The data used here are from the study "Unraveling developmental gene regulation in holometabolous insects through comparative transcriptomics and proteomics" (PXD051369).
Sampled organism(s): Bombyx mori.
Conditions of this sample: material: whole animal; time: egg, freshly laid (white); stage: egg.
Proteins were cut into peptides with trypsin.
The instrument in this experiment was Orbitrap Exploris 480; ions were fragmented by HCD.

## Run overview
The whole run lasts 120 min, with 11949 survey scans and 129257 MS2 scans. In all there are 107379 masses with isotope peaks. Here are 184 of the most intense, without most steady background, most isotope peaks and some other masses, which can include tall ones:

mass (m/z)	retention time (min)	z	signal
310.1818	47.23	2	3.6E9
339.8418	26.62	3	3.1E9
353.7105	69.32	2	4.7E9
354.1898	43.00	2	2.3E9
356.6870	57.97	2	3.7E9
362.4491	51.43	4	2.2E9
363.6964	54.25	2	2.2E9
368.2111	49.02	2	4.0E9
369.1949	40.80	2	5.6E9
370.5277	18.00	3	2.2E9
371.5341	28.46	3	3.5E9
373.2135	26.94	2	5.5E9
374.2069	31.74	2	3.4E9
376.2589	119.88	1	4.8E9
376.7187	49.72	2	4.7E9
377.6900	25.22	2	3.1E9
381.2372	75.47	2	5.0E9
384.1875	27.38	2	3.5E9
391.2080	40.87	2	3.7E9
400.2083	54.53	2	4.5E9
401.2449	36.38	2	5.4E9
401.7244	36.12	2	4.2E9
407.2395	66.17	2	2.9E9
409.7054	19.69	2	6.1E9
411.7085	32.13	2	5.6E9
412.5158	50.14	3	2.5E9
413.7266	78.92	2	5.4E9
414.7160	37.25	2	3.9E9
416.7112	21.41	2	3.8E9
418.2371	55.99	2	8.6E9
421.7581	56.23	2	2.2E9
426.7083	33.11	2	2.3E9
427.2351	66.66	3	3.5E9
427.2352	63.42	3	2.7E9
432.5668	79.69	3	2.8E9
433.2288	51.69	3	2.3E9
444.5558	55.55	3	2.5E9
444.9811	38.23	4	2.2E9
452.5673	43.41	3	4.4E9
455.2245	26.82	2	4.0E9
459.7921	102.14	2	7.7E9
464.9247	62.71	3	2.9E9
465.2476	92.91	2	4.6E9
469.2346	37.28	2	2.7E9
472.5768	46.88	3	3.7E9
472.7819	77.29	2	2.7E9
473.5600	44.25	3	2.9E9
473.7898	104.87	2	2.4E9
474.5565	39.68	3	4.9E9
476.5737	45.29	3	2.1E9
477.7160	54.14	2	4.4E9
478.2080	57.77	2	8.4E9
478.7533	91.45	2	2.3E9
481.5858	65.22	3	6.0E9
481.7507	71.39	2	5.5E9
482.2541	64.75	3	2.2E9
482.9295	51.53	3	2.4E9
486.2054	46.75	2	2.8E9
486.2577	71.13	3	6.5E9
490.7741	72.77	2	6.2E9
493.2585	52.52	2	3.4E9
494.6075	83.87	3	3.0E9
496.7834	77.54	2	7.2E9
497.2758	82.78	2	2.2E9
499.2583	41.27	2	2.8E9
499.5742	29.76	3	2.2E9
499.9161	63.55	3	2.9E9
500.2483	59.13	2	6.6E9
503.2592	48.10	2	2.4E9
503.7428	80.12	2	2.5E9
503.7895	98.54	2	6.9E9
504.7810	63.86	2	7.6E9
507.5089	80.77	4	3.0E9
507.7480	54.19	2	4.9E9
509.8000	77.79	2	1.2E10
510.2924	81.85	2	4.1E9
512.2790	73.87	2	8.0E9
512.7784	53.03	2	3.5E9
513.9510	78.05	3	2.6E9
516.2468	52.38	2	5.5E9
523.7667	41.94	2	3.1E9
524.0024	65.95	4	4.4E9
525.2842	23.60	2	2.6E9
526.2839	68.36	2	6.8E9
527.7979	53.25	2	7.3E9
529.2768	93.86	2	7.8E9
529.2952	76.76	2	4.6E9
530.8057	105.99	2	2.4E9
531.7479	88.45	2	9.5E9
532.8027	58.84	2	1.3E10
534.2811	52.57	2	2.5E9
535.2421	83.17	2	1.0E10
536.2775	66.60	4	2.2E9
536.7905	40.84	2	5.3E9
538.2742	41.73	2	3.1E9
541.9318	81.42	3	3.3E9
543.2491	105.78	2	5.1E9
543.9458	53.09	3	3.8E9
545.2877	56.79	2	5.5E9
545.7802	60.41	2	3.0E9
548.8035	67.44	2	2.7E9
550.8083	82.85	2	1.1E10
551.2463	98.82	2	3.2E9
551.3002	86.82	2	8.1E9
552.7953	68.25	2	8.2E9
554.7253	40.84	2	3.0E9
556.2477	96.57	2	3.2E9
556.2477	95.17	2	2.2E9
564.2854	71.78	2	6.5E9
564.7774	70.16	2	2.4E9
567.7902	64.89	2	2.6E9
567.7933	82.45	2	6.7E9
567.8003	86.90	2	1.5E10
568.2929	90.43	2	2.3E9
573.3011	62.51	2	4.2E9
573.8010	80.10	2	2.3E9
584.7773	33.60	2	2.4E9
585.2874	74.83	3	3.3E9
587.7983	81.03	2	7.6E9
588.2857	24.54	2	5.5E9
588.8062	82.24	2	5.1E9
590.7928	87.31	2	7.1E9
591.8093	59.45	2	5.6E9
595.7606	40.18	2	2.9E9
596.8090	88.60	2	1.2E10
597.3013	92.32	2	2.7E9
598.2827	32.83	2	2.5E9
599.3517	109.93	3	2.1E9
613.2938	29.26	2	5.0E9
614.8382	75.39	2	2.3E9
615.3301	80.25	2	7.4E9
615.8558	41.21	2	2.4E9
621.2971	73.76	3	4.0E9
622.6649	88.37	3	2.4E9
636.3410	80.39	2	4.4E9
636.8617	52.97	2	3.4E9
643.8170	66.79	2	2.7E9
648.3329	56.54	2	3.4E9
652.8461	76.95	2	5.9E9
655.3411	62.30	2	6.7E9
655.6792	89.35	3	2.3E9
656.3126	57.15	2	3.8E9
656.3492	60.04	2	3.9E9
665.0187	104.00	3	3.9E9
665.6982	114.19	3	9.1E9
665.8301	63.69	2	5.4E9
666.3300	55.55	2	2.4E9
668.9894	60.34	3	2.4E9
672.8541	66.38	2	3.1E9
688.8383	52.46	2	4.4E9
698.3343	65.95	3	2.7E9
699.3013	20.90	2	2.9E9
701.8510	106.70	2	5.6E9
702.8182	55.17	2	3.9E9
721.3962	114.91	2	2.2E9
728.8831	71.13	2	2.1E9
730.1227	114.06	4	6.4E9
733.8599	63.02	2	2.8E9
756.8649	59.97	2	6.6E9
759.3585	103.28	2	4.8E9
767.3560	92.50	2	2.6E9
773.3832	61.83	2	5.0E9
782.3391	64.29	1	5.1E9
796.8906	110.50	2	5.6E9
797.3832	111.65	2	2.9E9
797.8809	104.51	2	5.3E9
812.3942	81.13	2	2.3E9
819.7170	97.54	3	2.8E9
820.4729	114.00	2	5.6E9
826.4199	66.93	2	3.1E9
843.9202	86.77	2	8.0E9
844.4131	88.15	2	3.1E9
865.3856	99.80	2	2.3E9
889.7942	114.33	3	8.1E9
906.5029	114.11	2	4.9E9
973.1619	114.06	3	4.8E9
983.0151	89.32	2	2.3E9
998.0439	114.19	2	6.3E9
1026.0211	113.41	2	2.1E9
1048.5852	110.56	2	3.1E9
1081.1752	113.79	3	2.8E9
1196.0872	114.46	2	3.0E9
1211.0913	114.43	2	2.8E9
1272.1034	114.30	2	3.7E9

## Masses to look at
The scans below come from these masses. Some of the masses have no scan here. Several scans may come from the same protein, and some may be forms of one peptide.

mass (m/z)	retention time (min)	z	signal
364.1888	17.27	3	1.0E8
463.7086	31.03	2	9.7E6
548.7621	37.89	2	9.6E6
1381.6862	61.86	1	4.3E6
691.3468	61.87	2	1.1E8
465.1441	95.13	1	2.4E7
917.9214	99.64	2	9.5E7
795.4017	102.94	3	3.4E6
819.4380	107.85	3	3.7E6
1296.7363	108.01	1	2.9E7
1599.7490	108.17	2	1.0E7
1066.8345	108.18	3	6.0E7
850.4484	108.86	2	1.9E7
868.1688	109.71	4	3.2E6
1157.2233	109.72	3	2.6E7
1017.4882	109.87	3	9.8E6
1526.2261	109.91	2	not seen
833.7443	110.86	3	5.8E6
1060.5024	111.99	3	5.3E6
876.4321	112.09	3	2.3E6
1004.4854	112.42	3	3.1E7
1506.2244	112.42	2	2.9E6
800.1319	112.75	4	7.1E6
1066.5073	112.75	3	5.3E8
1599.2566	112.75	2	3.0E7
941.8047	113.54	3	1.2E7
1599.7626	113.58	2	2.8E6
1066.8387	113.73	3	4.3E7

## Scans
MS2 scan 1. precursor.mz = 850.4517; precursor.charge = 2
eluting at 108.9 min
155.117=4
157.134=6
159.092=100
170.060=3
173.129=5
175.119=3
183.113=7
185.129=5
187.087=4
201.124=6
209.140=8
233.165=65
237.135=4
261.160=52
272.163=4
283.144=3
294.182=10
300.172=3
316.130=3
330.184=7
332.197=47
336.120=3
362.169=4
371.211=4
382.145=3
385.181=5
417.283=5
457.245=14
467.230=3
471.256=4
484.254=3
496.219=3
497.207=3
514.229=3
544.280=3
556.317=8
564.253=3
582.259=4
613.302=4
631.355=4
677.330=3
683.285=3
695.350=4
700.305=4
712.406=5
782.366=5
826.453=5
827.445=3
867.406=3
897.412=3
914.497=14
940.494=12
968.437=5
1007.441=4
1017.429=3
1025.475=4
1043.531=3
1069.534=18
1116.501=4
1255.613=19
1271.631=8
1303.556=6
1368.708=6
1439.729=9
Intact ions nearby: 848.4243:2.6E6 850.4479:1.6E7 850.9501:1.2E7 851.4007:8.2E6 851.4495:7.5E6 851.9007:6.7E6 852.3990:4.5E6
Labelled peaks: 159.092 (immonium W), 233.165 (a2), 261.160 (b2), 332.197 (b3), 1255.613 (y9), 1069.534 (y8), 457.245 (y3), 940.494 (y7), 294.182 (y2), 1439.729 (y11), 556.317 (y4), 157.134 (int IA-CO), 1368.708 (y10), 385.181 (int NNK[+27.9949]), 185.129 (int IA), 712.406 (y5), 826.453 (y6), 695.350 (b11-NH3++), 371.211 (int ALW), 631.355 (b5), 300.172 (int LW), 514.229 (int ENNK[+27.9949]), 484.254 (int NNK[+27.9949]V), 316.130 (int WE)
Peptide call: FIALWENNK[+27.9949]VYFK
Confidence: 90%
Source protein: a variant or close relative of Low molecular mass lipoprotein 3 (LP3, Q00802)

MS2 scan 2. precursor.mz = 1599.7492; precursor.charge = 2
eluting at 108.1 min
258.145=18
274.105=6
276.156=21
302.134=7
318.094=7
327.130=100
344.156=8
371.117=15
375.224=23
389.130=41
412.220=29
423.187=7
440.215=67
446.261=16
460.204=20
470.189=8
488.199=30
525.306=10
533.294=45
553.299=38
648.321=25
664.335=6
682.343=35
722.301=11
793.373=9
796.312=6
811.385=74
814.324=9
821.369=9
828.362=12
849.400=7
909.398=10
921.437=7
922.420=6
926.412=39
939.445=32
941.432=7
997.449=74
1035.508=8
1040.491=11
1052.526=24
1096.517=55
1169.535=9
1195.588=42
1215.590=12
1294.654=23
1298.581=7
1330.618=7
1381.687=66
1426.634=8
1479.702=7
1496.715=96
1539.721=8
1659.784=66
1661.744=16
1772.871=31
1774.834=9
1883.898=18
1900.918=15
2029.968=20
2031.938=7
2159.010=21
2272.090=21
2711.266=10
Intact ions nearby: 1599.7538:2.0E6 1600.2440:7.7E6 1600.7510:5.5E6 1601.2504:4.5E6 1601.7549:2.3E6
Labelled peaks: 327.130 (int PND), 1496.715 (y14), 811.385 (y7), 997.449 (y9), 440.215 (int PNDI), 1659.784 (y15), 1381.687 (y13), 1096.517 (y10), 533.294 (y5), 1195.588 (y11), 389.130 (b4), 926.412 (y8), 553.299 (int PNDIL), 682.343 (int PNDILE), 1772.871 (y16), 488.199 (b5), 648.321 (y6), 375.224 (y3), 1294.654 (y12), 276.156 (y2), 2159.010 (y19), 2272.090 (y20), 460.204 (a5), 2029.968 (y18), 258.145 (y2-H2O), 1883.898 (y17-NH3), 446.261 (y4), 1900.918 (y17), 371.117 (b4-H2O), 1040.491 (b10), 909.398 (b9-H2O), 1169.535 (b11), 793.373 (y7-H2O), 814.324 (b8), 1539.721 (b14), 470.189 (b5-H2O), 1426.634 (b13), 1298.581 (b12), 318.094 (int DSD), 302.134 (int SDV), 274.105 (b3), 796.312 (b8-H2O)
Peptide call: ADSDVPNDILEEQLYN[+0.9840]SVVVADYDSAVEK
Confidence: 98%
Source protein: Low molecular mass lipoprotein 3 (LP3, Q00802) (or a close relative)

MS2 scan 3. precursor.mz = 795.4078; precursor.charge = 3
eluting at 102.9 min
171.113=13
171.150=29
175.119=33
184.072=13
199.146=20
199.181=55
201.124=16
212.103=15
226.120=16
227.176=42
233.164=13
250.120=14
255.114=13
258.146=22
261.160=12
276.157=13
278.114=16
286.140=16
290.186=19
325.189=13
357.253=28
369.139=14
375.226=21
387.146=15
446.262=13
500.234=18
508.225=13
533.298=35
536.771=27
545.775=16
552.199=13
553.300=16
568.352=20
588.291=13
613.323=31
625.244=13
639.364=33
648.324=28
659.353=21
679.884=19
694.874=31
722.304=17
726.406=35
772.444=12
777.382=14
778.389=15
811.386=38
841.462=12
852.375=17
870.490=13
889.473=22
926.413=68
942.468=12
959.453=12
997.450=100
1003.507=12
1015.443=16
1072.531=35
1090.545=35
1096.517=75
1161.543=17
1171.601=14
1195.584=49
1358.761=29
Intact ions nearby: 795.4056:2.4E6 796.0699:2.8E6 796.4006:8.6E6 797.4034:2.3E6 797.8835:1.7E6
Compared with scan 2, the neutral mass is about 814.28 Da lighter. The peaks in common include scan 2's y4, y5, y6, y7, y8, y9, y10 and y11.
Labelled peaks: 997.450 (y9), 1096.517 (y10), 926.413 (y8), 199.181 (a2), 1195.584 (y11), 227.176 (b2), 811.386 (y7), 726.406 (b6), 1090.545 (b9), 1072.531 (b9-H2O), 533.298 (y5), 613.323 (b5), 171.150 (int VV-CO), 648.324 (y6), 889.473 (b7), 258.146 (y2-H2O), 375.226 (y3), 199.146 (int VV), 500.234 (int LEEQ), 278.114 (int YN), 286.140 (int VAD), 250.120 (int YN-CO), 1171.601 (b10-H2O), 276.157 (y2), 171.113 (int VA), 446.262 (y4), 1003.507 (b8)
Peptide call: ILEEQLYNSVVVADYDSAVEK
Confidence: 90%
Source protein: Low molecular mass lipoprotein 3 (LP3, Q00802) (or a close relative)

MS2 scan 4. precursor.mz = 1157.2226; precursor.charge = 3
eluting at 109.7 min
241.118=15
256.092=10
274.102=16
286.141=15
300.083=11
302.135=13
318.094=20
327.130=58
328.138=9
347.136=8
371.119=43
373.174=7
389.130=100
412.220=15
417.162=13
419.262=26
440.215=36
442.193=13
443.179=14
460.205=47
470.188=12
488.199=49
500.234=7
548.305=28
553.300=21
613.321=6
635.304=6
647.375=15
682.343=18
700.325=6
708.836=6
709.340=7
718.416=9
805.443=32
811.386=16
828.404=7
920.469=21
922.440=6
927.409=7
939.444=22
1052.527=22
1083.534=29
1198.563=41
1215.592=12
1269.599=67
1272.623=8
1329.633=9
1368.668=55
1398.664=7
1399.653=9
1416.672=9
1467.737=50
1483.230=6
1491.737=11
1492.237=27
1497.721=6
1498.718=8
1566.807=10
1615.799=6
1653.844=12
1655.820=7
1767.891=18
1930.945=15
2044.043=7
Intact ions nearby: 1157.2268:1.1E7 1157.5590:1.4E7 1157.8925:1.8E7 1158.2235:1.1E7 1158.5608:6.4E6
Against scan 2, this peptide measures about 271.16 Da heavier. Recurring here: that scan's b3, b4 and b5. Shifted by that mass: that scan's y14 to 1767.891 (y16 here), y15 to 1930.945 (y17 here), y16 to 2044.043 (y18 here).
Labelled peaks: 389.130 (b4), 1269.599 (y11), 327.130 (int PND), 1368.668 (y12), 1467.737 (y13), 488.199 (b5), 460.205 (a5), 371.119 (b4-H2O), 1198.563 (y10), 440.215 (int PNDI), 805.443 (y7), 1083.534 (y9), 548.305 (y4), 1492.237 (y26++ 13C), 419.262 (y3), 553.300 (int PNDIL), 920.469 (y8), 318.094 (int DSD), 682.343 (int PNDILE), 1767.891 (y16), 274.102 (b3), 647.375 (y5), 286.141 (int VAD), 1930.945 (y17), 417.162 (int DSDV), 302.135 (int SDV), 470.188 (b5-H2O), 1653.844 (y15), 1215.592 (y21++), 1491.737 (y26++), 300.083 (int DSD-H2O), 1566.807 (y14), 256.092 (b3-H2O), 718.416 (y6), 927.409 (b9), 500.234 (int LEEQ), 373.174 (int DSAV), 2044.043 (y18), 1483.230 (y26-NH3++), 635.304 (y11++)
Peptide call: ADSDVPNDILEEQLYNSVVVADYDSAVEK[+57.0215]SK
Confidence: 65%
Other candidates: ADSDVPNDILEEQLYNSVVVADYDSAVEKSK[+57.0215] 5%
Localization is not certain.
Source protein: Low molecular mass lipoprotein 3 (LP3, Q00802) (or a close relative), if the peptide is right

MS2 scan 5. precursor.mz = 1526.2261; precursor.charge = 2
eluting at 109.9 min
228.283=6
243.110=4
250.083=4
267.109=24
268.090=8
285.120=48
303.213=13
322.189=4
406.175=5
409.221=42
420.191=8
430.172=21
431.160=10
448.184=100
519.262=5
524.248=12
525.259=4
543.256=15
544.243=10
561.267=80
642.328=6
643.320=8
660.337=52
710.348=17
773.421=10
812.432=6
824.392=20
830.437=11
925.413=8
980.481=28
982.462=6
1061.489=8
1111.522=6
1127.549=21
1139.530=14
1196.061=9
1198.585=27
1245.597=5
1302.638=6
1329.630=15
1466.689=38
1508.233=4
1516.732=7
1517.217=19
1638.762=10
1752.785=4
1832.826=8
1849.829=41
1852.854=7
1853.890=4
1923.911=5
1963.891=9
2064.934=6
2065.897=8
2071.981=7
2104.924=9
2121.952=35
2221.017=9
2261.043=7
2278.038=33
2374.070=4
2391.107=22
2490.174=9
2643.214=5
Labelled peaks: no ion series assigned
Peptide call: no reliable match

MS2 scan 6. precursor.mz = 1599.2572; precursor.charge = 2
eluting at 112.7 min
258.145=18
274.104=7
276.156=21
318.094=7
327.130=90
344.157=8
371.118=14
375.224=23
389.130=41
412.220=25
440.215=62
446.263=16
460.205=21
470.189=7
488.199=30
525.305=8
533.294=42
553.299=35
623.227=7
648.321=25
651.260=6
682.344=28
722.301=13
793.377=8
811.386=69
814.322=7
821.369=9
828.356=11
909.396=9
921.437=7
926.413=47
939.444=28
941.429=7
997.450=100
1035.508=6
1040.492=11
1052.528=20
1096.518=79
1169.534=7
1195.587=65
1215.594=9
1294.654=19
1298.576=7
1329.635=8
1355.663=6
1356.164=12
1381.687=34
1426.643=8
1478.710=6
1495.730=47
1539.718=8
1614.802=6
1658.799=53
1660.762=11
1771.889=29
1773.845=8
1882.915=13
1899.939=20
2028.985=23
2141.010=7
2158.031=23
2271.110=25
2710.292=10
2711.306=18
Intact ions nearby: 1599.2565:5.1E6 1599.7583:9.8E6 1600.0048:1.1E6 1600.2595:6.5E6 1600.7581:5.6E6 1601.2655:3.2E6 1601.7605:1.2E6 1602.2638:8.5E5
Against scan 2, the neutral mass is about 0.98 Da lighter. Recurring here: that scan's y6, y7, y8, y9, y10, y11, y12 and y13. Shifted by that mass: that scan's y14 to 1495.730, y15 to 1658.799, y16 to 1771.889, y17 to 1899.939, y18 to 2028.985.
Labelled peaks: 997.450 (y9), 327.130 (int PND), 1096.518 (y10), 811.386 (y7), 1195.587 (y11), 440.215 (int PNDI), 1658.799 (y15), 1495.730 (y14), 926.413 (y8), 533.294 (y5), 389.130 (b4), 553.299 (int PNDIL), 1381.687 (y13), 488.199 (b5), 1771.889 (y16), 682.344 (int PNDILE), 2271.110 (y20), 648.321 (y6), 375.224 (y3), 2028.985 (y18), 2158.031 (y19), 276.156 (y2), 460.205 (a5), 1899.939 (y17), 1294.654 (y12), 258.145 (y2-H2O), 446.263 (y4), 371.118 (b4-H2O), 1882.915 (y17-NH3), 1356.164 (y24++ 13C), 1040.492 (b10), 909.396 (b9-H2O), 1426.643 (b13), 1539.718 (b14), 793.377 (y7-H2O), 1169.534 (b11), 318.094 (int DSD), 274.104 (b3), 470.189 (b5-H2O), 814.322 (b8), 2141.010 (y19-NH3), 1298.576 (b12), 1355.663 (y24++), 1478.710 (y14-NH3)
Peptide call: ADSDVPNDILEEQLYNSVVVADYDSAVEK
Confidence: 99%
Source protein: Low molecular mass lipoprotein 3 (LP3, Q00802) (or a close relative)

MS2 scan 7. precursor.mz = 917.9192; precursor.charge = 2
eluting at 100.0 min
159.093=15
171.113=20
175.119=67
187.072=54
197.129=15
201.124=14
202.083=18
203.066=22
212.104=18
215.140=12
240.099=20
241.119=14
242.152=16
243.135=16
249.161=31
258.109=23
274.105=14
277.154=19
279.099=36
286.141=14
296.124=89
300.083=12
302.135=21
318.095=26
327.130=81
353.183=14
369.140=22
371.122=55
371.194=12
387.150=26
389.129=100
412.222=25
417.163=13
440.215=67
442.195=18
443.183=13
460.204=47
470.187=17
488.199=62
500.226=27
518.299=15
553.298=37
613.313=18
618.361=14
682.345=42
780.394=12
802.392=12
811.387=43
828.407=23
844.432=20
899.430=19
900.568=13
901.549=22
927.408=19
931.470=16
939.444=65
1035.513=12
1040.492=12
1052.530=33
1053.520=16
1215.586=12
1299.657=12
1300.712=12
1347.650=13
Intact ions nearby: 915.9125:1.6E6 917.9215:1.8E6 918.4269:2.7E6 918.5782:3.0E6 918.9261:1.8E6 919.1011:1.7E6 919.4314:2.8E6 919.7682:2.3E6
Compared with scan 6, the neutral mass is about 1362.68 Da lighter. Shared peaks include that scan's b3, b4, b5 and b10. Moved by the same mass: scan 6's y15 to 296.124 (y2 here).
Labelled peaks: 389.129 (b4), 296.124 (y2), 327.130 (int PND), 440.215 (int PNDI), 488.199 (b5), 371.122 (b4-H2O), 187.072 (b2), 460.204 (a5), 682.345 (int PNDILE), 553.298 (int PNDIL), 279.099 (y2-NH3), 318.095 (int DSD), 387.150 (int EEQ), 369.140 (int EEQ-H2O), 302.135 (int SDV), 927.408 (b9), 470.187 (b5-H2O), 274.105 (b3), 353.183 (int EQL-H2O), 417.163 (int DSDV), 1347.650 (y11), 371.194 (int EQL), 300.083 (int DSD-H2O), 1040.492 (b10)
Peptide call: ADSDVPNDILEEQLYN
Confidence: 90%
Source protein: Low molecular mass lipoprotein 3 (LP3, Q00802) (or a close relative)

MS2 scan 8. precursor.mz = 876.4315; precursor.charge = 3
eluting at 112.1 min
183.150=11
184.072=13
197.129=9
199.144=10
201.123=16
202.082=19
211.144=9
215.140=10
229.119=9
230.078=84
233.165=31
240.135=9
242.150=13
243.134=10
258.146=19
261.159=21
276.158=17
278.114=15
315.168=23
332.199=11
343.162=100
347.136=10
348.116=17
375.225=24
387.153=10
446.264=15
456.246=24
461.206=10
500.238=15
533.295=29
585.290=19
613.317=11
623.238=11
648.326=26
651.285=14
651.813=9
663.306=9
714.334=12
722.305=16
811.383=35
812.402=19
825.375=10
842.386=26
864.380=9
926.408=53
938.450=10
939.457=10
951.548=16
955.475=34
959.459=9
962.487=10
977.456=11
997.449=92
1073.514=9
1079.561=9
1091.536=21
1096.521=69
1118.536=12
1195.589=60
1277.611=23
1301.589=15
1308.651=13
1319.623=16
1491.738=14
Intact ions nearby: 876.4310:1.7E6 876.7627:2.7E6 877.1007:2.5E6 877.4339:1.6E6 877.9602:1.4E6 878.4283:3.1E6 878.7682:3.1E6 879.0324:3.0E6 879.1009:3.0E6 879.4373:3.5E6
Labelled peaks: 343.162 (b3), 997.449 (y9), 230.078 (b2), 1096.521 (y10), 1195.589 (y11), 926.408 (y8), 811.383 (y7), 955.475 (b8), 533.295 (y5), 842.386 (b7), 648.326 (y6), 456.246 (b4), 375.225 (y3), 315.168 (a3), 202.082 (a2), 258.146 (y2-H2O), 585.290 (b5), 276.158 (y2), 201.123 (int SI), 1319.623 (b11), 1301.589 (b11-H2O), 500.238 (int LEEQ), 446.264 (y4), 278.114 (int YN), 1491.738 (y14-H2O), 242.150 (int QL), 714.334 (b6), 1118.536 (b9), 243.134 (int LE), 199.144 (int VV), 215.140 (int LE-CO), 825.375 (b7-NH3), 939.457 (b8-NH3 13C), 938.450 (b8-NH3), 387.153 (int EEQ), 229.119 (int DI)
Peptide call: NDILEEQLYNSIVVADYDSAVEK
Confidence: 99%
Source protein: a variant or close relative of Low molecular mass lipoprotein 3 (LP3, Q00802)

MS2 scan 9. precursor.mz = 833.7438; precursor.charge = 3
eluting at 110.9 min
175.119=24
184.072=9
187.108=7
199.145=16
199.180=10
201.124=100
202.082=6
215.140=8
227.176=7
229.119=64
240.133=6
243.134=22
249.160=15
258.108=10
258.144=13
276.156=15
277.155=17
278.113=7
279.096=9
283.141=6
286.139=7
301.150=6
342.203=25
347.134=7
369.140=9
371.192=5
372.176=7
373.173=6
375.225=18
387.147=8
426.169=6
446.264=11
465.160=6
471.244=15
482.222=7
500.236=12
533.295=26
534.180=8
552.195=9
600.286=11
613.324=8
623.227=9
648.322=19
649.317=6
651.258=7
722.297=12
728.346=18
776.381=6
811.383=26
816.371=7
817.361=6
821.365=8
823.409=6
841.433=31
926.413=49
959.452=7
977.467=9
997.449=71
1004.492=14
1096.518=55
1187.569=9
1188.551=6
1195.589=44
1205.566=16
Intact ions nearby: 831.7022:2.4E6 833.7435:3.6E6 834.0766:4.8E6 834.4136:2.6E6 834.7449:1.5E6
Against scan 3, the neutral mass is about 115.01 Da heavier. The peaks in common include scan 3's y4, y5, y6, y7, y8, y9, y10 and y11. Moved by the same mass: that scan's b5 to 728.346 (b6 here), b7 to 1004.492 (b8 here), b9 to 1205.566 (b10 here).
Labelled peaks: 201.124 (a2), 997.449 (y9), 229.119 (b2), 1096.518 (y10), 926.413 (y8), 1195.589 (y11), 841.433 (b7), 533.295 (y5), 811.383 (y7), 342.203 (b3), 243.134 (int LE), 648.322 (y6), 728.346 (b6), 375.225 (y3), 277.155 (int LY), 1205.566 (b10), 199.145 (int VV), 471.244 (b4), 249.160 (int LY-CO), 276.156 (y2), 1004.492 (b8), 258.144 (y2-H2O), 500.236 (int LEEQ), 446.264 (y4), 600.286 (b5), 199.180 (int IL-CO), 258.108 (int EQ), 279.096 (int DY), 184.072 (int NS-H2O), 1187.569 (b10-H2O), 215.140 (int LE-CO), 278.113 (int YN), 372.176 (int LEE), 286.139 (int VAD), 187.108 (int SV), 227.176 (int IL), 1188.551 (b10-NH3), 301.150 (int NSV), 373.173 (int DSAV), 202.082 (int NS), 283.141 (int NSV-H2O), 465.160 (int ADYD), 371.192 (int EQL)
Peptide call: DILEEQLYNSVVVADYDSAVEK
Confidence: 99%
Source protein: Low molecular mass lipoprotein 3 (LP3, Q00802) (or a close relative)

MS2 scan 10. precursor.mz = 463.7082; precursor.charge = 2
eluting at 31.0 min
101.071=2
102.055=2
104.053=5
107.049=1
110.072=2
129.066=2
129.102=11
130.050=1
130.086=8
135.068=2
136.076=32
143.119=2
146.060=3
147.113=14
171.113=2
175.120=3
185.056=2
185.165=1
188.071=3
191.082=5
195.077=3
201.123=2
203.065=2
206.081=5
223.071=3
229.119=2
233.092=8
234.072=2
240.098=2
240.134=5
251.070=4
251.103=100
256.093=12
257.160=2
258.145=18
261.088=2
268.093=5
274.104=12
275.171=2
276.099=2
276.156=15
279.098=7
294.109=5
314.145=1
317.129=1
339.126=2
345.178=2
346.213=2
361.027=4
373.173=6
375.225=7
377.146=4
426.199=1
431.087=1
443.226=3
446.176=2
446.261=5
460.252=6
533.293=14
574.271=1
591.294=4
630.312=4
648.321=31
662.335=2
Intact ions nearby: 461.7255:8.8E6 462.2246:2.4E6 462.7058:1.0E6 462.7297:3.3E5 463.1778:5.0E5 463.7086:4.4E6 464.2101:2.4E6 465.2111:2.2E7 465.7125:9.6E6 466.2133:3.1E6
Relative to scan 3, the neutral mass is about 1457.80 Da lighter. The peaks in common include that scan's y2, y3, y4, y5 and y6.
Labelled peaks: 251.103 (a2), 136.076 (immonium Y), 648.321 (y6), 258.145 (y2-H2O), 276.156 (y2), 147.113 (y1), 533.293 (y5), 274.104 (int DSA), 256.093 (int DSA-H2O), 129.102 (y1-H2O), 130.086 (y1-NH3), 279.098 (b2), 375.225 (y3), 373.173 (int DSAV), 446.261 (y4), 630.312 (y6-H2O), 185.056 (int DS-H2O), 261.088 (b2-H2O), 171.113 (int AV), 203.065 (int DS), 229.119 (int VE), 102.055 (immonium E), 201.123 (int VE-CO), 143.119 (int AV-CO)
Peptide call: DYDSAVEK
Confidence: 99%
Source protein: Low molecular mass lipoprotein 3 (LP3, Q00802) (or a close relative)

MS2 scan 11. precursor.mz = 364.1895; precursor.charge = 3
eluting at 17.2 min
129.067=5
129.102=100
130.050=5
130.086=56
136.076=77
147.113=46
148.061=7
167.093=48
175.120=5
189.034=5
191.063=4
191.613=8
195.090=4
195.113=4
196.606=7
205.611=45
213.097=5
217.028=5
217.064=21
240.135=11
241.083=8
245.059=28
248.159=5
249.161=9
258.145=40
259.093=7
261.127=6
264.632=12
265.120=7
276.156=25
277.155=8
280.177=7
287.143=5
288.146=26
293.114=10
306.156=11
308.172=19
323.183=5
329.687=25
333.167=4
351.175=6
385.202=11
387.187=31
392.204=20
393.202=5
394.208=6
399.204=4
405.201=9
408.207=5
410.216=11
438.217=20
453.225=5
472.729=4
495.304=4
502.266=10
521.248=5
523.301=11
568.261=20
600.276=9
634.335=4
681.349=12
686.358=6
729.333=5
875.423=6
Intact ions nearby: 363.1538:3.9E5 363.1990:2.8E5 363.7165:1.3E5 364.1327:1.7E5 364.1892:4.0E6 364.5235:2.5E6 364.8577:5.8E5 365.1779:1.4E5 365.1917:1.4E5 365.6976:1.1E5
Labelled peaks: 129.102 (y1-H2O), 136.076 (immonium Y), 130.086 (y1-NH3), 147.113 (y1), 205.611 (b3++), 258.145 (y2-H2O), 387.187 (y3-H2O), 276.156 (y2), 438.217 (y6++), 568.261 (y4), 392.204 (b3-H2O), 308.172 (int H[+57.0215]L), 681.349 (y5), 523.301 (b4), 410.216 (b3), 293.114 (int YE), 502.266 (y7++), 249.161 (int LY-CO), 600.276 (int H[+57.0215]LYE), 405.201 (y3), 277.155 (int LY), 241.083 (int EE-H2O), 280.177 (int H[+57.0215]L-CO), 196.606 (b3-H2O++), 259.093 (int EE), 265.120 (int YE-CO), 875.423 (y6), 686.358 (b5), 408.207 (b6++), 323.183 (int KH[+57.0215]), 472.729 (b7++), 495.304 (a4), 399.204 (b6-H2O++)
Peptide call: SKH[+57.0215]LYEEK
Confidence: 75%
Source protein: Low molecular mass lipoprotein 3 (LP3, Q00802) (or a close relative), if the peptide is right

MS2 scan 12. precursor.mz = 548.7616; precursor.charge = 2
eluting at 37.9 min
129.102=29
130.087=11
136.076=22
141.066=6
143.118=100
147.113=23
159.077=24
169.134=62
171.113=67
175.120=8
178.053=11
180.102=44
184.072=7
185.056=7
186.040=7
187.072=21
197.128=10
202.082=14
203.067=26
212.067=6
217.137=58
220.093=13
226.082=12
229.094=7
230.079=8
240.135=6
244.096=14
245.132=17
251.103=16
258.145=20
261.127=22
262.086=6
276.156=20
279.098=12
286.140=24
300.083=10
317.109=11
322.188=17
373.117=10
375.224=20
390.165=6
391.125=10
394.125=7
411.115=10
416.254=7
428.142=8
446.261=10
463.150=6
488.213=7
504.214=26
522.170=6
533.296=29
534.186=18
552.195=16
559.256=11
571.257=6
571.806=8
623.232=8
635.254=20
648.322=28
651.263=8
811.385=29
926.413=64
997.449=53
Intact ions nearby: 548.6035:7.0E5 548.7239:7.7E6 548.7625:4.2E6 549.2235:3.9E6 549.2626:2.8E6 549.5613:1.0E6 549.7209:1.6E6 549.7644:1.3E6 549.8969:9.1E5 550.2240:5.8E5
Against scan 10, the neutral mass is about 170.11 Da heavier. Shared peaks include that scan's y1, y2, y3, y4, y5 and y6.
Labelled peaks: 143.118 (a2), 171.113 (b2), 926.413 (y8), 997.449 (y9), 811.385 (y7), 129.102 (y1-H2O), 533.296 (y5), 648.322 (y6), 203.067 (int DS), 286.140 (b3), 159.077 (int SA), 147.113 (y1), 136.076 (immonium Y), 187.072 (int AD), 276.156 (y2), 258.145 (a3), 375.224 (y3), 251.103 (int DY-CO), 279.098 (int DY), 130.087 (y1-NH3), 446.261 (y4), 651.263 (b6), 394.125 (int DYD), 185.056 (int DS-H2O), 141.066 (int SA-H2O)
Peptide call: VADYDSAVEK
Confidence: 99%
Source protein: Low molecular mass lipoprotein 3 (LP3, Q00802) (or a close relative)

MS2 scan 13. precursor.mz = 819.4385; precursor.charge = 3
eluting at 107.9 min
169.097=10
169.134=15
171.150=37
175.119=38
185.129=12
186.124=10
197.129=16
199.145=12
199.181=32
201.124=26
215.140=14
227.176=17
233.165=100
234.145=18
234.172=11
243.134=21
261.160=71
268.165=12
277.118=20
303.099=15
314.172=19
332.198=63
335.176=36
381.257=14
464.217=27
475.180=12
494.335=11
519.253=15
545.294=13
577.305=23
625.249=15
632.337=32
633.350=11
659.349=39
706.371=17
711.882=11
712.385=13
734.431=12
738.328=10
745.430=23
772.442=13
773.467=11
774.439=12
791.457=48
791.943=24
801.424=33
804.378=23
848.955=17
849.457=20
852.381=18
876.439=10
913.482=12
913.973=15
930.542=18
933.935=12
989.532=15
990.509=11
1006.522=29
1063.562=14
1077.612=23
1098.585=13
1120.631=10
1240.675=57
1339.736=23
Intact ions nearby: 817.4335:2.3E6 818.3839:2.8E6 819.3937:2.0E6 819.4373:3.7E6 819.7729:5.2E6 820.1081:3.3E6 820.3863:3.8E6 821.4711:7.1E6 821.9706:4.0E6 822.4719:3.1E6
Labelled peaks: 233.165 (a2), 261.160 (b2), 332.198 (b3), 175.119 (y1), 632.337 (y5), 1006.522 (y15++), 791.943 (y12++), 745.430 (y6), 849.457 (y13++ 13C), 848.955 (y13++), 519.253 (y4), 1098.585 (y17++), 913.482 (y14++)
Peptide call: FIALWENNKVYFK[+58.0055]ILNTER
Confidence: 40%
Other candidates: FIALWENNK[+58.0055]VYFKILNTER 35%
Localization is not certain.
Source protein: a variant or close relative of Low molecular mass lipoprotein 3 (LP3, Q00802), if the peptide is right

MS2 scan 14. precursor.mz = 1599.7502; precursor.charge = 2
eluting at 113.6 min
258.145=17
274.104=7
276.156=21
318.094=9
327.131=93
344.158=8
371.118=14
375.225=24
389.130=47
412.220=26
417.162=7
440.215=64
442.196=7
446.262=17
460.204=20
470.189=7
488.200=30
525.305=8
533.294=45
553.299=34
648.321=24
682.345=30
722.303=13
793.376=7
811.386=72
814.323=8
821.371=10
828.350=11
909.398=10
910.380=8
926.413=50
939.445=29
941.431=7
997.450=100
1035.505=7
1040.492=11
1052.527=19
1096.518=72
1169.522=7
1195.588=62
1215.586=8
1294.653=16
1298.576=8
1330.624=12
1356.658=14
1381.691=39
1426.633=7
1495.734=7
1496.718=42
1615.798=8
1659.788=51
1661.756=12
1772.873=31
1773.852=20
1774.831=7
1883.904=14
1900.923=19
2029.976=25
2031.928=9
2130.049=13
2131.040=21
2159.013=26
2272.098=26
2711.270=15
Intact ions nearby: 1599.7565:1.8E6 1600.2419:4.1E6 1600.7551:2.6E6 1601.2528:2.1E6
Same precursor as scan 2, but 5 min later. The peaks in common include scan 2's y13, y14, y15, y16, y17, y18, y19 and y20.
Labelled peaks: 997.450 (y9), 327.131 (int PND), 811.386 (y7), 1096.518 (y10), 440.215 (int PNDI), 1195.588 (y11), 1659.788 (y15), 926.413 (y8), 389.130 (b4), 533.294 (y5), 1496.718 (y14), 1381.691 (y13), 553.299 (int PNDIL), 1772.873 (y16), 488.200 (b5), 682.345 (int PNDILE), 2272.098 (y20), 2159.013 (y19), 2029.976 (y18), 648.321 (y6), 375.225 (y3), 276.156 (y2), 460.204 (a5), 1900.923 (y17), 258.145 (y2-H2O), 446.262 (y4), 1294.653 (y12), 371.118 (b4-H2O), 1883.904 (y17-NH3), 1040.492 (b10), 909.398 (b9-H2O), 318.094 (int DSD), 814.323 (b8), 910.380 (b9-NH3), 1298.576 (b12), 470.189 (b5-H2O), 417.162 (int DSDV), 274.104 (b3), 1426.633 (b13), 793.376 (y7-H2O)
Peptide call: ADSDVPNDILEEQLYN[+0.9840]SVVVADYDSAVEK
Confidence: 98%
Source protein: Low molecular mass lipoprotein 3 (LP3, Q00802) (or a close relative)

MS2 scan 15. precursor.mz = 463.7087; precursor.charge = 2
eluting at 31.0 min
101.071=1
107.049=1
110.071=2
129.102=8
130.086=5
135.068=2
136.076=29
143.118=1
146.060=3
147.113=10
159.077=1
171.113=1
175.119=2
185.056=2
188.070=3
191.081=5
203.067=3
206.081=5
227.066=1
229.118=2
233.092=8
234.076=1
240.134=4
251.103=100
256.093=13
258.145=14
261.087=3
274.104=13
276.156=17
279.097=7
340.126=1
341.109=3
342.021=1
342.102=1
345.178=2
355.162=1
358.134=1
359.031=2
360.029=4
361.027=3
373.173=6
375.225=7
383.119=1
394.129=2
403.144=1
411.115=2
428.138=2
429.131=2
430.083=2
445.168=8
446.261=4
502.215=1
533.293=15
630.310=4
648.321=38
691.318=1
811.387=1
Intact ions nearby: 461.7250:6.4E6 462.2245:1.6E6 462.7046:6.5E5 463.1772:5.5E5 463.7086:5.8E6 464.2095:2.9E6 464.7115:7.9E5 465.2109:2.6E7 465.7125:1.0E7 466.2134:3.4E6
The same precursor as scan 10 and at about the same time. Recurring here: scan 10's b2, y1, y2, y3, y4, y5 and y6.
Labelled peaks: 251.103 (a2), 648.321 (y6), 136.076 (immonium Y), 276.156 (y2), 533.293 (y5), 258.145 (y2-H2O), 274.104 (int DSA), 256.093 (int DSA-H2O), 147.113 (y1), 129.102 (y1-H2O), 375.225 (y3), 279.097 (b2), 373.173 (int DSAV), 130.086 (y1-NH3), 446.261 (y4), 630.310 (y6-H2O), 261.087 (b2-H2O), 203.067 (int DS), 229.118 (int VE), 185.056 (int DS-H2O), 394.129 (b3), 143.118 (int AV-CO), 159.077 (int SA), 171.113 (int AV), 811.387 (y7)
Peptide call: DYDSAVEK
Confidence: 99%
Source protein: Low molecular mass lipoprotein 3 (LP3, Q00802) (or a close relative)

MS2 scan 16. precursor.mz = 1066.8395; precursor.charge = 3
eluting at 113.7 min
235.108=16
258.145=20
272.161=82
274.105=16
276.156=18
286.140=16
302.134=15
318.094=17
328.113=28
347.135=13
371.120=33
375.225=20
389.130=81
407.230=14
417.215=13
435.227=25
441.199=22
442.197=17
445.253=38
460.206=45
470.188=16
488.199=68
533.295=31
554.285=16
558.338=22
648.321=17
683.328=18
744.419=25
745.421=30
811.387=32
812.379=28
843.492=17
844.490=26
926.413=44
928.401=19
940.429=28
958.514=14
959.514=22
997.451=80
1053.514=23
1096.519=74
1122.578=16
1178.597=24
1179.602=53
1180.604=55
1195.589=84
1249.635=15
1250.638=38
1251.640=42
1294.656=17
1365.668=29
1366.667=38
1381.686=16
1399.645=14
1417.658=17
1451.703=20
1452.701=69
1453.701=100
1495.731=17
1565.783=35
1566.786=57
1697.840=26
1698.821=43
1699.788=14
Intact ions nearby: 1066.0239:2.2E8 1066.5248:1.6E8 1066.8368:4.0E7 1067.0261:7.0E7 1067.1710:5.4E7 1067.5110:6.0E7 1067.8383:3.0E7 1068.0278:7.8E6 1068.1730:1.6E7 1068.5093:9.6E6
Labelled peaks: 1453.701 (y26-H2O++), 1195.589 (y11), 389.130 (b4), 997.451 (y9), 1096.519 (y10), 488.199 (b5), 460.206 (a5), 926.413 (y8), 371.120 (b4-H2O), 811.387 (y7), 533.295 (y5), 375.225 (y3), 258.145 (y2-H2O), 276.156 (y2), 318.094 (int DSD), 1294.656 (y12), 1495.731 (y14), 648.321 (y6), 470.188 (b5-H2O), 1381.686 (y13), 286.140 (int VAD), 274.105 (b3), 302.134 (int SDV)
Peptide call: ADSDVPNDILEEQLYNSVVVADYDSAVEK with an M+1 precursor
Confidence: 55%
Other candidates: ADSDVPN[+0.9840]DILEEQLYNSVVVADYDSAVEK 30%
A deamidated peptide is hard to tell from a heavier isotope of the unmodified one.
Source protein: Low molecular mass lipoprotein 3 (LP3, Q00802) (or a close relative)

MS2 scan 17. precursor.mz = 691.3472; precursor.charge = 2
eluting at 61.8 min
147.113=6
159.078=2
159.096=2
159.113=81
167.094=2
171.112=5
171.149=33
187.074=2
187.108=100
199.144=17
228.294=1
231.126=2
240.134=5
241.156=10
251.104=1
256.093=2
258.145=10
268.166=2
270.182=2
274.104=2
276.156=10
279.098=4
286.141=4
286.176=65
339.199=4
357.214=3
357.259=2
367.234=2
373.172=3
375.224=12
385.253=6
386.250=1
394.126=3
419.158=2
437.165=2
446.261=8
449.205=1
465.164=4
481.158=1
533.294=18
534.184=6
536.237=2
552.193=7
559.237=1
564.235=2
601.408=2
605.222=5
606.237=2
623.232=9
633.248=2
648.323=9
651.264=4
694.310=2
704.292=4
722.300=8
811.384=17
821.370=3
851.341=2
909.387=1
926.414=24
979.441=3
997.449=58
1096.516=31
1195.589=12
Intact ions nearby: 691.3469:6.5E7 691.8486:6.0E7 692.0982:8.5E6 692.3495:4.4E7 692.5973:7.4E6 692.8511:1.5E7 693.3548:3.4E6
Relative to scan 12, this peptide measures about 285.17 Da heavier. Shared peaks include scan 12's y2, y3, y4, y5, y6, y7, y8 and y9.
Labelled peaks: 187.108 (b2), 159.113 (a2), 286.176 (b3), 997.449 (y9), 171.149 (int VV-CO), 1096.516 (y10), 926.414 (y8), 533.294 (y5), 811.384 (y7), 199.144 (int VV), 375.224 (y3), 1195.589 (y11), 258.145 (y2-H2O), 276.156 (y2), 648.323 (y6), 446.261 (y4), 147.113 (y1), 171.112 (int VA), 279.098 (int DY), 465.164 (int ADYD), 286.141 (int VAD), 394.126 (int DYD), 357.214 (y3-H2O), 979.441 (y9-H2O), 373.172 (int DSAV), 270.182 (int VVA), 268.166 (b3-H2O), 274.104 (int DSA), 159.078 (int SA), 437.165 (int YDSA), 256.093 (int DSA-H2O), 367.234 (b4-H2O), 251.104 (int DY-CO), 481.158 (int DYDS), 449.205 (int VADY), 909.387 (y8-NH3)
Peptide call: SVVVADYDSAVEK
Confidence: 99%
Source protein: Low molecular mass lipoprotein 3 (LP3, Q00802) (or a close relative)

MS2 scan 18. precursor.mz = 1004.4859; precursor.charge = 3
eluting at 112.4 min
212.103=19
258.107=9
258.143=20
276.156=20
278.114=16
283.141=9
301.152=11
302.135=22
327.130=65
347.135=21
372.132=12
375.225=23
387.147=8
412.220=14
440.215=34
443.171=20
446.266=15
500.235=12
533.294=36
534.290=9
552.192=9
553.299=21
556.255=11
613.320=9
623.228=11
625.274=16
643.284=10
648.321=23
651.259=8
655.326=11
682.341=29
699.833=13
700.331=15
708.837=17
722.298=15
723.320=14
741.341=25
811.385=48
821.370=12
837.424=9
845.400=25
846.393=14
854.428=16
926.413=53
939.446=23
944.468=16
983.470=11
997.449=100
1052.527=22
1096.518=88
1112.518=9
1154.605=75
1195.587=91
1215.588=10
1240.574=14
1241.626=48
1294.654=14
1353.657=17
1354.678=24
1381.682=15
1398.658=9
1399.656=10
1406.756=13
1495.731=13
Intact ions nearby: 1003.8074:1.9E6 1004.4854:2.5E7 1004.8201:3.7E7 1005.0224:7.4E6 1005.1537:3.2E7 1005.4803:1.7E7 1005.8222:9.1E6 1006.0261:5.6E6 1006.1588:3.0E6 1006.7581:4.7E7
Compared with scan 6, the neutral mass is about 186.06 Da lighter. The peaks in common include that scan's y7, y8, y9, y10, y11, y12, y13 and y14. Moved by the same mass: that scan's b5 to 302.135 (b3 here), b10 to 854.428 (b8 here), b11 to 983.470 (b9 here), b12 to 1112.518 (b10 here), b13 to 1240.574 (b11 here).
Labelled peaks: 997.449 (y9), 1195.587 (y11), 1096.518 (y10), 327.130 (int PND), 926.413 (y8), 811.385 (y7), 533.294 (y5), 440.215 (int PNDI), 682.341 (y13-H2O++), 741.341 (b7), 375.225 (y3), 648.321 (y6), 302.135 (b3), 553.299 (int PNDIL), 276.156 (y2), 258.143 (y2-H2O), 212.103 (int PN), 1353.657 (b12), 278.114 (int YN), 854.428 (b8), 1381.682 (y13), 446.266 (y4), 1240.574 (b11), 1294.654 (y12), 1495.731 (y14), 500.235 (int LEEQ), 301.152 (int NSV), 983.470 (b9), 258.107 (int EQ), 283.141 (int NSV-H2O), 1112.518 (b10)
Peptide call: SDVPNDILEEQLYNSVVVADYDSAVEK
Confidence: 99%
Source protein: Low molecular mass lipoprotein 3 (LP3, Q00802) (or a close relative)

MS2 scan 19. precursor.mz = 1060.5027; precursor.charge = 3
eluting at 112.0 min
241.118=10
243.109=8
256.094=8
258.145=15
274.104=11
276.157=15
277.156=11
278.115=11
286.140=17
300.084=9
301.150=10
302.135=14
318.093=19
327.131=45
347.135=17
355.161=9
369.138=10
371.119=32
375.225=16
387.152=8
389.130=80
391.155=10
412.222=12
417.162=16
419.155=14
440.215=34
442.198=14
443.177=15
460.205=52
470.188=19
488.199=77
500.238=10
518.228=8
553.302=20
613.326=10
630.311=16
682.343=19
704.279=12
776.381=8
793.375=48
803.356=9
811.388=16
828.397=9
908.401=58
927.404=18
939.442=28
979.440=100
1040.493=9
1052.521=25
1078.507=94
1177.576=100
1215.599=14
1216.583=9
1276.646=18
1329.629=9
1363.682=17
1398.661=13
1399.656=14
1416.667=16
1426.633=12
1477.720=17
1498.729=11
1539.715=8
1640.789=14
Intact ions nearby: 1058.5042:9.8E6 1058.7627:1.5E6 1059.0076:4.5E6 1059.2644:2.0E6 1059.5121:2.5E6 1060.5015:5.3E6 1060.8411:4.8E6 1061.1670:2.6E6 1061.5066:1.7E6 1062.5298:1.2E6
Against scan 6, this peptide measures about 18.01 Da lighter. Recurring here: scan 6's b3, b4, b5, b10, b13, b14, y2 and y3. Shifted by that mass: that scan's y6 to 630.311, y7 to 793.375, y8 to 908.401, y9 to 979.440, y10 to 1078.507.
Labelled peaks: 1177.576 (y11), 979.440 (y9), 1078.507 (y10), 389.130 (b4), 488.199 (b5), 908.401 (y8), 460.205 (a5), 793.375 (y7), 327.131 (int PND), 440.215 (int PNDI), 371.119 (b4-H2O), 553.302 (int PNDIL), 682.343 (y13++), 470.188 (b5-H2O), 318.093 (int DSD), 927.404 (b9), 1276.646 (y12), 1477.720 (y14), 286.140 (int VAD), 1363.682 (y13), 417.162 (int DSDV), 375.225 (y3), 630.311 (y6), 276.157 (y2), 258.145 (y2-H2O), 302.135 (int SDV), 1640.789 (y15), 419.155 (int YD[-18.0106]SA), 1426.633 (b13), 278.115 (int YN), 277.156 (int LY), 274.104 (b3), 301.150 (int NSV), 500.238 (int LEEQ), 355.161 (int D[-18.0106]SAV), 300.084 (int DSD-H2O), 1040.493 (b10), 387.152 (int EEQ), 1539.715 (b14), 256.094 (b3-H2O)
Peptide call: ADSDVPNDILEEQLYNSVVVADYD[-18.0106]SAVEK
Confidence: 85%
Source protein: Low molecular mass lipoprotein 3 (LP3, Q00802) (or a close relative)

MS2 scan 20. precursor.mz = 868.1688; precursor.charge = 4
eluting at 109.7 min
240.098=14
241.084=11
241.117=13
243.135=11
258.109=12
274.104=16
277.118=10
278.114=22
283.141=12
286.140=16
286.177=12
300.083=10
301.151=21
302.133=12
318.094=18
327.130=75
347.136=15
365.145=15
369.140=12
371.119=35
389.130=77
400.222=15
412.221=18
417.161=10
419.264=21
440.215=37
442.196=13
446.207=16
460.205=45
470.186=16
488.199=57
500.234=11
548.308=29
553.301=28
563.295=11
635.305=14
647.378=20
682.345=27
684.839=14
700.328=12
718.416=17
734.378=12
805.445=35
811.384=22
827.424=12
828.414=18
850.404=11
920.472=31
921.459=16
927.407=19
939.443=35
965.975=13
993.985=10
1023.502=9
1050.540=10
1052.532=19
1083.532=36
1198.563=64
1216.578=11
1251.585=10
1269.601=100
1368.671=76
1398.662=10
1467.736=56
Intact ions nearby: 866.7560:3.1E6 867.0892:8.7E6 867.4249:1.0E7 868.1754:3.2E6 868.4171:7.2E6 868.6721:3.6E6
Compared with scan 6, this peptide measures about 272.15 Da heavier. Shared peaks include that scan's b3, b4 and b5. Moved by the same mass: that scan's y2 to 548.308 (y4 here), y3 to 647.378 (y5 here), y4 to 718.416 (y6 here), y5 to 805.445 (y7 here), y6 to 920.472 (y8 here).
Labelled peaks: 1269.601 (y11), 389.130 (b4), 1368.671 (y12), 327.130 (int PND), 1198.563 (y10), 488.199 (b5), 1467.736 (y13), 460.205 (a5), 440.215 (int PNDI), 1083.532 (y9), 805.445 (y7), 371.119 (b4-H2O), 920.472 (y8), 548.308 (y4), 553.301 (int PNDIL), 682.345 (int PNDILE), 278.114 (int YN), 301.151 (int NSV), 419.264 (y3), 647.378 (y5), 927.407 (b9), 318.094 (int DSD), 718.416 (y6), 286.140 (int VAD), 274.104 (b3), 470.186 (b5-H2O), 347.136 (int YNS-H2O), 365.145 (int YNS), 400.222 (int NSVV), 240.098 (int EQ-H2O), 635.305 (y11++), 684.839 (y12++), 965.975 (y17++), 258.109 (int EQ), 734.378 (y13++), 283.141 (int NSV-H2O), 286.177 (int SVV), 827.424 (y15++), 243.135 (int LE), 500.234 (int LEEQ), 417.161 (int DSDV), 300.083 (int DSD-H2O), 1251.585 (y11-H2O)
Peptide call: ADSDVPNDILEEQLYNSVVVADYDSAVEK[+57.0215]SK
Confidence: 65%
Other candidates: ADSDVPNDILEEQLYNSVVVADYDSAVEKSK[+57.0215] 5%
Localization is not certain.
Source protein: Low molecular mass lipoprotein 3 (LP3, Q00802) (or a close relative), if the peptide is right

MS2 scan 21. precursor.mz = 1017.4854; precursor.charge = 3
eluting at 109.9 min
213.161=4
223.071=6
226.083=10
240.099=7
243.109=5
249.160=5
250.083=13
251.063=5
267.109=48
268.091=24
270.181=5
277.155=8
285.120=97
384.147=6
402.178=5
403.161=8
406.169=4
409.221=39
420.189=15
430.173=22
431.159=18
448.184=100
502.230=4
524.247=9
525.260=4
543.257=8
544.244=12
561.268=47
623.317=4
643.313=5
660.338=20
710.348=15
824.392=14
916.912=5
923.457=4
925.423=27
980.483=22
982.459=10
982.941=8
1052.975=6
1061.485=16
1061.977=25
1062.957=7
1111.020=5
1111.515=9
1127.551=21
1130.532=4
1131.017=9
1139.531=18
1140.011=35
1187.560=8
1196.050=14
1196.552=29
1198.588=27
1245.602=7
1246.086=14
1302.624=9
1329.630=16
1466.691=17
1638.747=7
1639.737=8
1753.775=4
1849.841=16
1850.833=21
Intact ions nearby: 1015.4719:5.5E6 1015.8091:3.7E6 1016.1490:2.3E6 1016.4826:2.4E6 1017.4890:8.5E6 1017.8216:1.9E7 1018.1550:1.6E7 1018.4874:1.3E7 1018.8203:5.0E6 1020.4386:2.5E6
Labelled peaks: 448.184 (b3), 285.120 (b2), 267.109 (b2-H2O), 561.268 (b4), 409.221 (y3), 925.423 (y17++), 1198.588 (y11), 268.091 (b2-NH3), 980.483 (y9), 430.173 (b3-H2O), 1127.551 (y10), 1850.833 (y17 13C), 660.338 (b5), 431.159 (b3-NH3), 1139.531 (y22++), 1466.691 (y13), 1329.630 (y12), 1849.841 (y17), 1061.485 (y20++), 420.189 (a3), 710.348 (y6), 824.392 (y7), 544.244 (b4-NH3), 1131.017 (y22-NH3++), 1111.515 (y21++ 13C), 524.247 (y4), 1639.737 (y15 13C), 543.257 (b4-H2O), 277.155 (int YL), 1187.560 (y23-NH3++), 1638.747 (y15), 1245.602 (y24++), 1052.975 (y20-NH3++), 916.912 (y17-NH3++), 643.313 (b5-NH3), 1111.020 (y21++), 249.160 (int YL-CO), 270.181 (int VLG), 213.161 (int LV), 923.457 (y8), 623.317 (y5)
Peptide call: [+42.0106]-NQYLVLGVGTNPNGDHMAFGVNSVDSFR
Confidence: 55%
Source protein: a variant or close relative of Low molecular mass lipoprotein 3 (LP3, Q00802), if the peptide is right

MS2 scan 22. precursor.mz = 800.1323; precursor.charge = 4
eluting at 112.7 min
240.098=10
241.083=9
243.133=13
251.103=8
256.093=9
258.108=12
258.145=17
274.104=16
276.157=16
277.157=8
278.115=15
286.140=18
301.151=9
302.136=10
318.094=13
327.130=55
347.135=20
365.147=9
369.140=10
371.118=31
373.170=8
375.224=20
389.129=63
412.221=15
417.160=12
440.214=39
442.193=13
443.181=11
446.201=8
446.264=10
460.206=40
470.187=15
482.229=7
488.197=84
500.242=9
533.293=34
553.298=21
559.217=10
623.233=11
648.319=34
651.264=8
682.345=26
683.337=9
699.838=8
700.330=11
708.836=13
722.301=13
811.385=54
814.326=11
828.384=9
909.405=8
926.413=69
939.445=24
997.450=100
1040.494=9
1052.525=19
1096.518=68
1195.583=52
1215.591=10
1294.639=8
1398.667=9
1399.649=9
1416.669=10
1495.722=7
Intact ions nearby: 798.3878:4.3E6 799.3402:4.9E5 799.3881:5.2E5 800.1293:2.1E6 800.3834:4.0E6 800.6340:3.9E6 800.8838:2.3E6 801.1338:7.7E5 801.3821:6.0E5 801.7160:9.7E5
Same neutral mass as scan 6, in a different charge state and at about the same time. Shared peaks include that scan's y6, y7, y8, y9, y10, y11, y12 and y14.
Labelled peaks: 997.450 (y9), 488.197 (b5), 926.413 (y8), 1096.518 (y10), 389.129 (b4), 327.130 (int PND), 811.385 (y7), 1195.583 (y11), 460.206 (a5), 440.214 (int PNDI), 533.293 (y5), 648.319 (y6), 371.118 (b4-H2O), 682.345 (y13-H2O++), 553.298 (int PNDIL), 347.135 (int YNS-H2O), 375.224 (y3), 286.140 (int VAD), 258.145 (y2-H2O), 274.104 (b3), 276.157 (y2), 278.115 (int YN), 470.187 (b5-H2O), 243.133 (int LE), 318.094 (int DSD), 417.160 (int DSDV), 258.108 (int EQ), 814.326 (b8), 446.264 (y4), 302.136 (int SDV), 240.098 (int EQ-H2O), 256.093 (b3-H2O), 301.151 (int NSV), 365.147 (int YNS), 1040.494 (b10), 909.405 (b9-H2O), 1294.639 (y12), 373.170 (int DSAV), 277.157 (int LY), 1495.722 (y14)
Peptide call: ADSDVPNDILEEQLYNSVVVADYDSAVEK
Confidence: 99%
Source protein: Low molecular mass lipoprotein 3 (LP3, Q00802) (or a close relative)

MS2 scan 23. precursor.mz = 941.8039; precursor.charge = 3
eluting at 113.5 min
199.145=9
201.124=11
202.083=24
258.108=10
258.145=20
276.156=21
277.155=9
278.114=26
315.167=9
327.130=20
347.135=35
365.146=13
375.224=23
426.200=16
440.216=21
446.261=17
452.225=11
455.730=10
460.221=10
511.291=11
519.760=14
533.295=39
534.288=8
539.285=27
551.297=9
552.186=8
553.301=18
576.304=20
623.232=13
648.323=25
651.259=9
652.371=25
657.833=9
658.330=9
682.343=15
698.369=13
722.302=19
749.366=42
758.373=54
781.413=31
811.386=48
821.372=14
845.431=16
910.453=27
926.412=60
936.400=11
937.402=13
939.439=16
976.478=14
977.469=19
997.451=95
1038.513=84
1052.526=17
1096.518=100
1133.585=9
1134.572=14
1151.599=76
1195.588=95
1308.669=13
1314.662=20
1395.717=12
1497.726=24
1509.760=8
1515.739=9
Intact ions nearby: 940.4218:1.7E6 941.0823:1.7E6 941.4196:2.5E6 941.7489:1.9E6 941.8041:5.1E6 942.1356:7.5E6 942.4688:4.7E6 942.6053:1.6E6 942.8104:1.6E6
Against scan 8, the neutral mass is about 196.12 Da heavier. The peaks in common include that scan's y4, y5, y6, y7, y8, y9, y10 and y11. Moved by the same mass: that scan's b2 to 426.200 (b4 here), b3 to 539.285 (b5 here), b4 to 652.371 (b6 here), b5 to 781.413 (b7 here), b6 to 910.453 (b8 here).
Labelled peaks: 1096.518 (y10), 997.451 (y9), 1195.588 (y11), 1038.513 (b9), 1151.599 (b10), 926.412 (y8), 811.386 (y7), 533.295 (y5), 347.135 (int YNS-H2O), 781.413 (b7), 539.285 (b5), 910.453 (b8), 278.114 (int YN), 648.323 (y6), 652.371 (b6), 202.083 (int NS), 1497.726 (b13-H2O), 375.224 (y3), 440.216 (int PNDI), 276.156 (y2), 327.130 (int PND), 1314.662 (b11), 258.145 (y2-H2O), 553.301 (int PNDIL), 446.261 (y4), 426.200 (b4), 682.343 (int PNDILE), 1134.572 (b10-NH3), 365.146 (int YNS), 1308.669 (y12), 1395.717 (y13), 201.124 (int SI), 511.291 (a5), 258.108 (int EQ), 315.167 (int NSI), 277.155 (int LY), 199.145 (int VV), 1133.585 (b10-H2O), 1515.739 (b13), 1509.760 (y14)
Peptide call: VPNDILEEQLYNSIVVADYDSAVEK
Confidence: 95%
Source protein: a variant or close relative of Low molecular mass lipoprotein 3 (LP3, Q00802)

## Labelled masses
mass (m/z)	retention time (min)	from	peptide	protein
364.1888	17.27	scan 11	SKH[+57.0215]LYEEK (uncertain)	LP3 (or a close relative), if the peptide is right
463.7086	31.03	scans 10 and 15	DYDSAVEK	LP3 (or a close relative)
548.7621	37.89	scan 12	VADYDSAVEK	LP3 (or a close relative)
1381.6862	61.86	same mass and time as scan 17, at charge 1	SVVVADYDSAVEK	LP3 (or a close relative)
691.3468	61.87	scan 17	SVVVADYDSAVEK	LP3 (or a close relative)
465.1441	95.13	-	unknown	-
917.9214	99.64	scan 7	ADSDVPNDILEEQLYN	LP3 (or a close relative)
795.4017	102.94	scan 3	ILEEQLYNSVVVADYDSAVEK	LP3 (or a close relative)
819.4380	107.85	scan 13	FIALWENNKVYFK[+58.0055]ILNTER (only a guess)	a variant or close relative of LP3, if the peptide is right
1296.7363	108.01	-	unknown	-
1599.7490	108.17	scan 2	ADSDVPNDILEEQLYN[+0.9840]SVVVADYDSAVEK	LP3 (or a close relative)
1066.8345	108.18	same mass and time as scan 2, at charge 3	ADSDVPNDILEEQLYN[+0.9840]SVVVADYDSAVEK	LP3 (or a close relative)
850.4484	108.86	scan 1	FIALWENNK[+27.9949]VYFK	a variant or close relative of LP3
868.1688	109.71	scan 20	ADSDVPNDILEEQLYNSVVVADYDSAVEK[+57.0215]SK (uncertain)	LP3 (or a close relative), if the peptide is right
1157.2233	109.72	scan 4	ADSDVPNDILEEQLYNSVVVADYDSAVEK[+57.0215]SK (uncertain)	LP3 (or a close relative), if the peptide is right
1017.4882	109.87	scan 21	[+42.0106]-NQYLVLGVGTNPNGDHMAFGVNSVDSFR (uncertain)	a variant or close relative of LP3, if the peptide is right
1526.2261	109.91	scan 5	unknown	-
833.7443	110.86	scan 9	DILEEQLYNSVVVADYDSAVEK	LP3 (or a close relative)
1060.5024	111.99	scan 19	ADSDVPNDILEEQLYNSVVVADYD[-18.0106]SAVEK	LP3 (or a close relative)
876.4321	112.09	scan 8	NDILEEQLYNSIVVADYDSAVEK	a variant or close relative of LP3
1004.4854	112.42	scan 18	SDVPNDILEEQLYNSVVVADYDSAVEK	LP3 (or a close relative)
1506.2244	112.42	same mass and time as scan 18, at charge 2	SDVPNDILEEQLYNSVVVADYDSAVEK	LP3 (or a close relative)
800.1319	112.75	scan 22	ADSDVPNDILEEQLYNSVVVADYDSAVEK	LP3 (or a close relative)
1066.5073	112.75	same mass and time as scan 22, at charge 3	ADSDVPNDILEEQLYNSVVVADYDSAVEK	LP3 (or a close relative)
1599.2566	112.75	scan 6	ADSDVPNDILEEQLYNSVVVADYDSAVEK	LP3 (or a close relative)
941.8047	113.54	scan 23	VPNDILEEQLYNSIVVADYDSAVEK	a variant or close relative of LP3
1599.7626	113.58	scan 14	ADSDVPNDILEEQLYN[+0.9840]SVVVADYDSAVEK	LP3 (or a close relative)
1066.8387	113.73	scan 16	ADSDVPNDILEEQLYNSVVVADYDSAVEK with an M+1 precursor (uncertain)	LP3 (or a close relative)

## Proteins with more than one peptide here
- Scans 1, 2, 3, 6, 7, 8, 9, 10, 12, 14, 15, 16, 17, 18, 19, 22 and 23: 11 peptides of Low molecular mass lipoprotein 3 (LP3, Q00802) or of its close relatives. Scans 4, 11, 13, 20 and 21 may belong here too.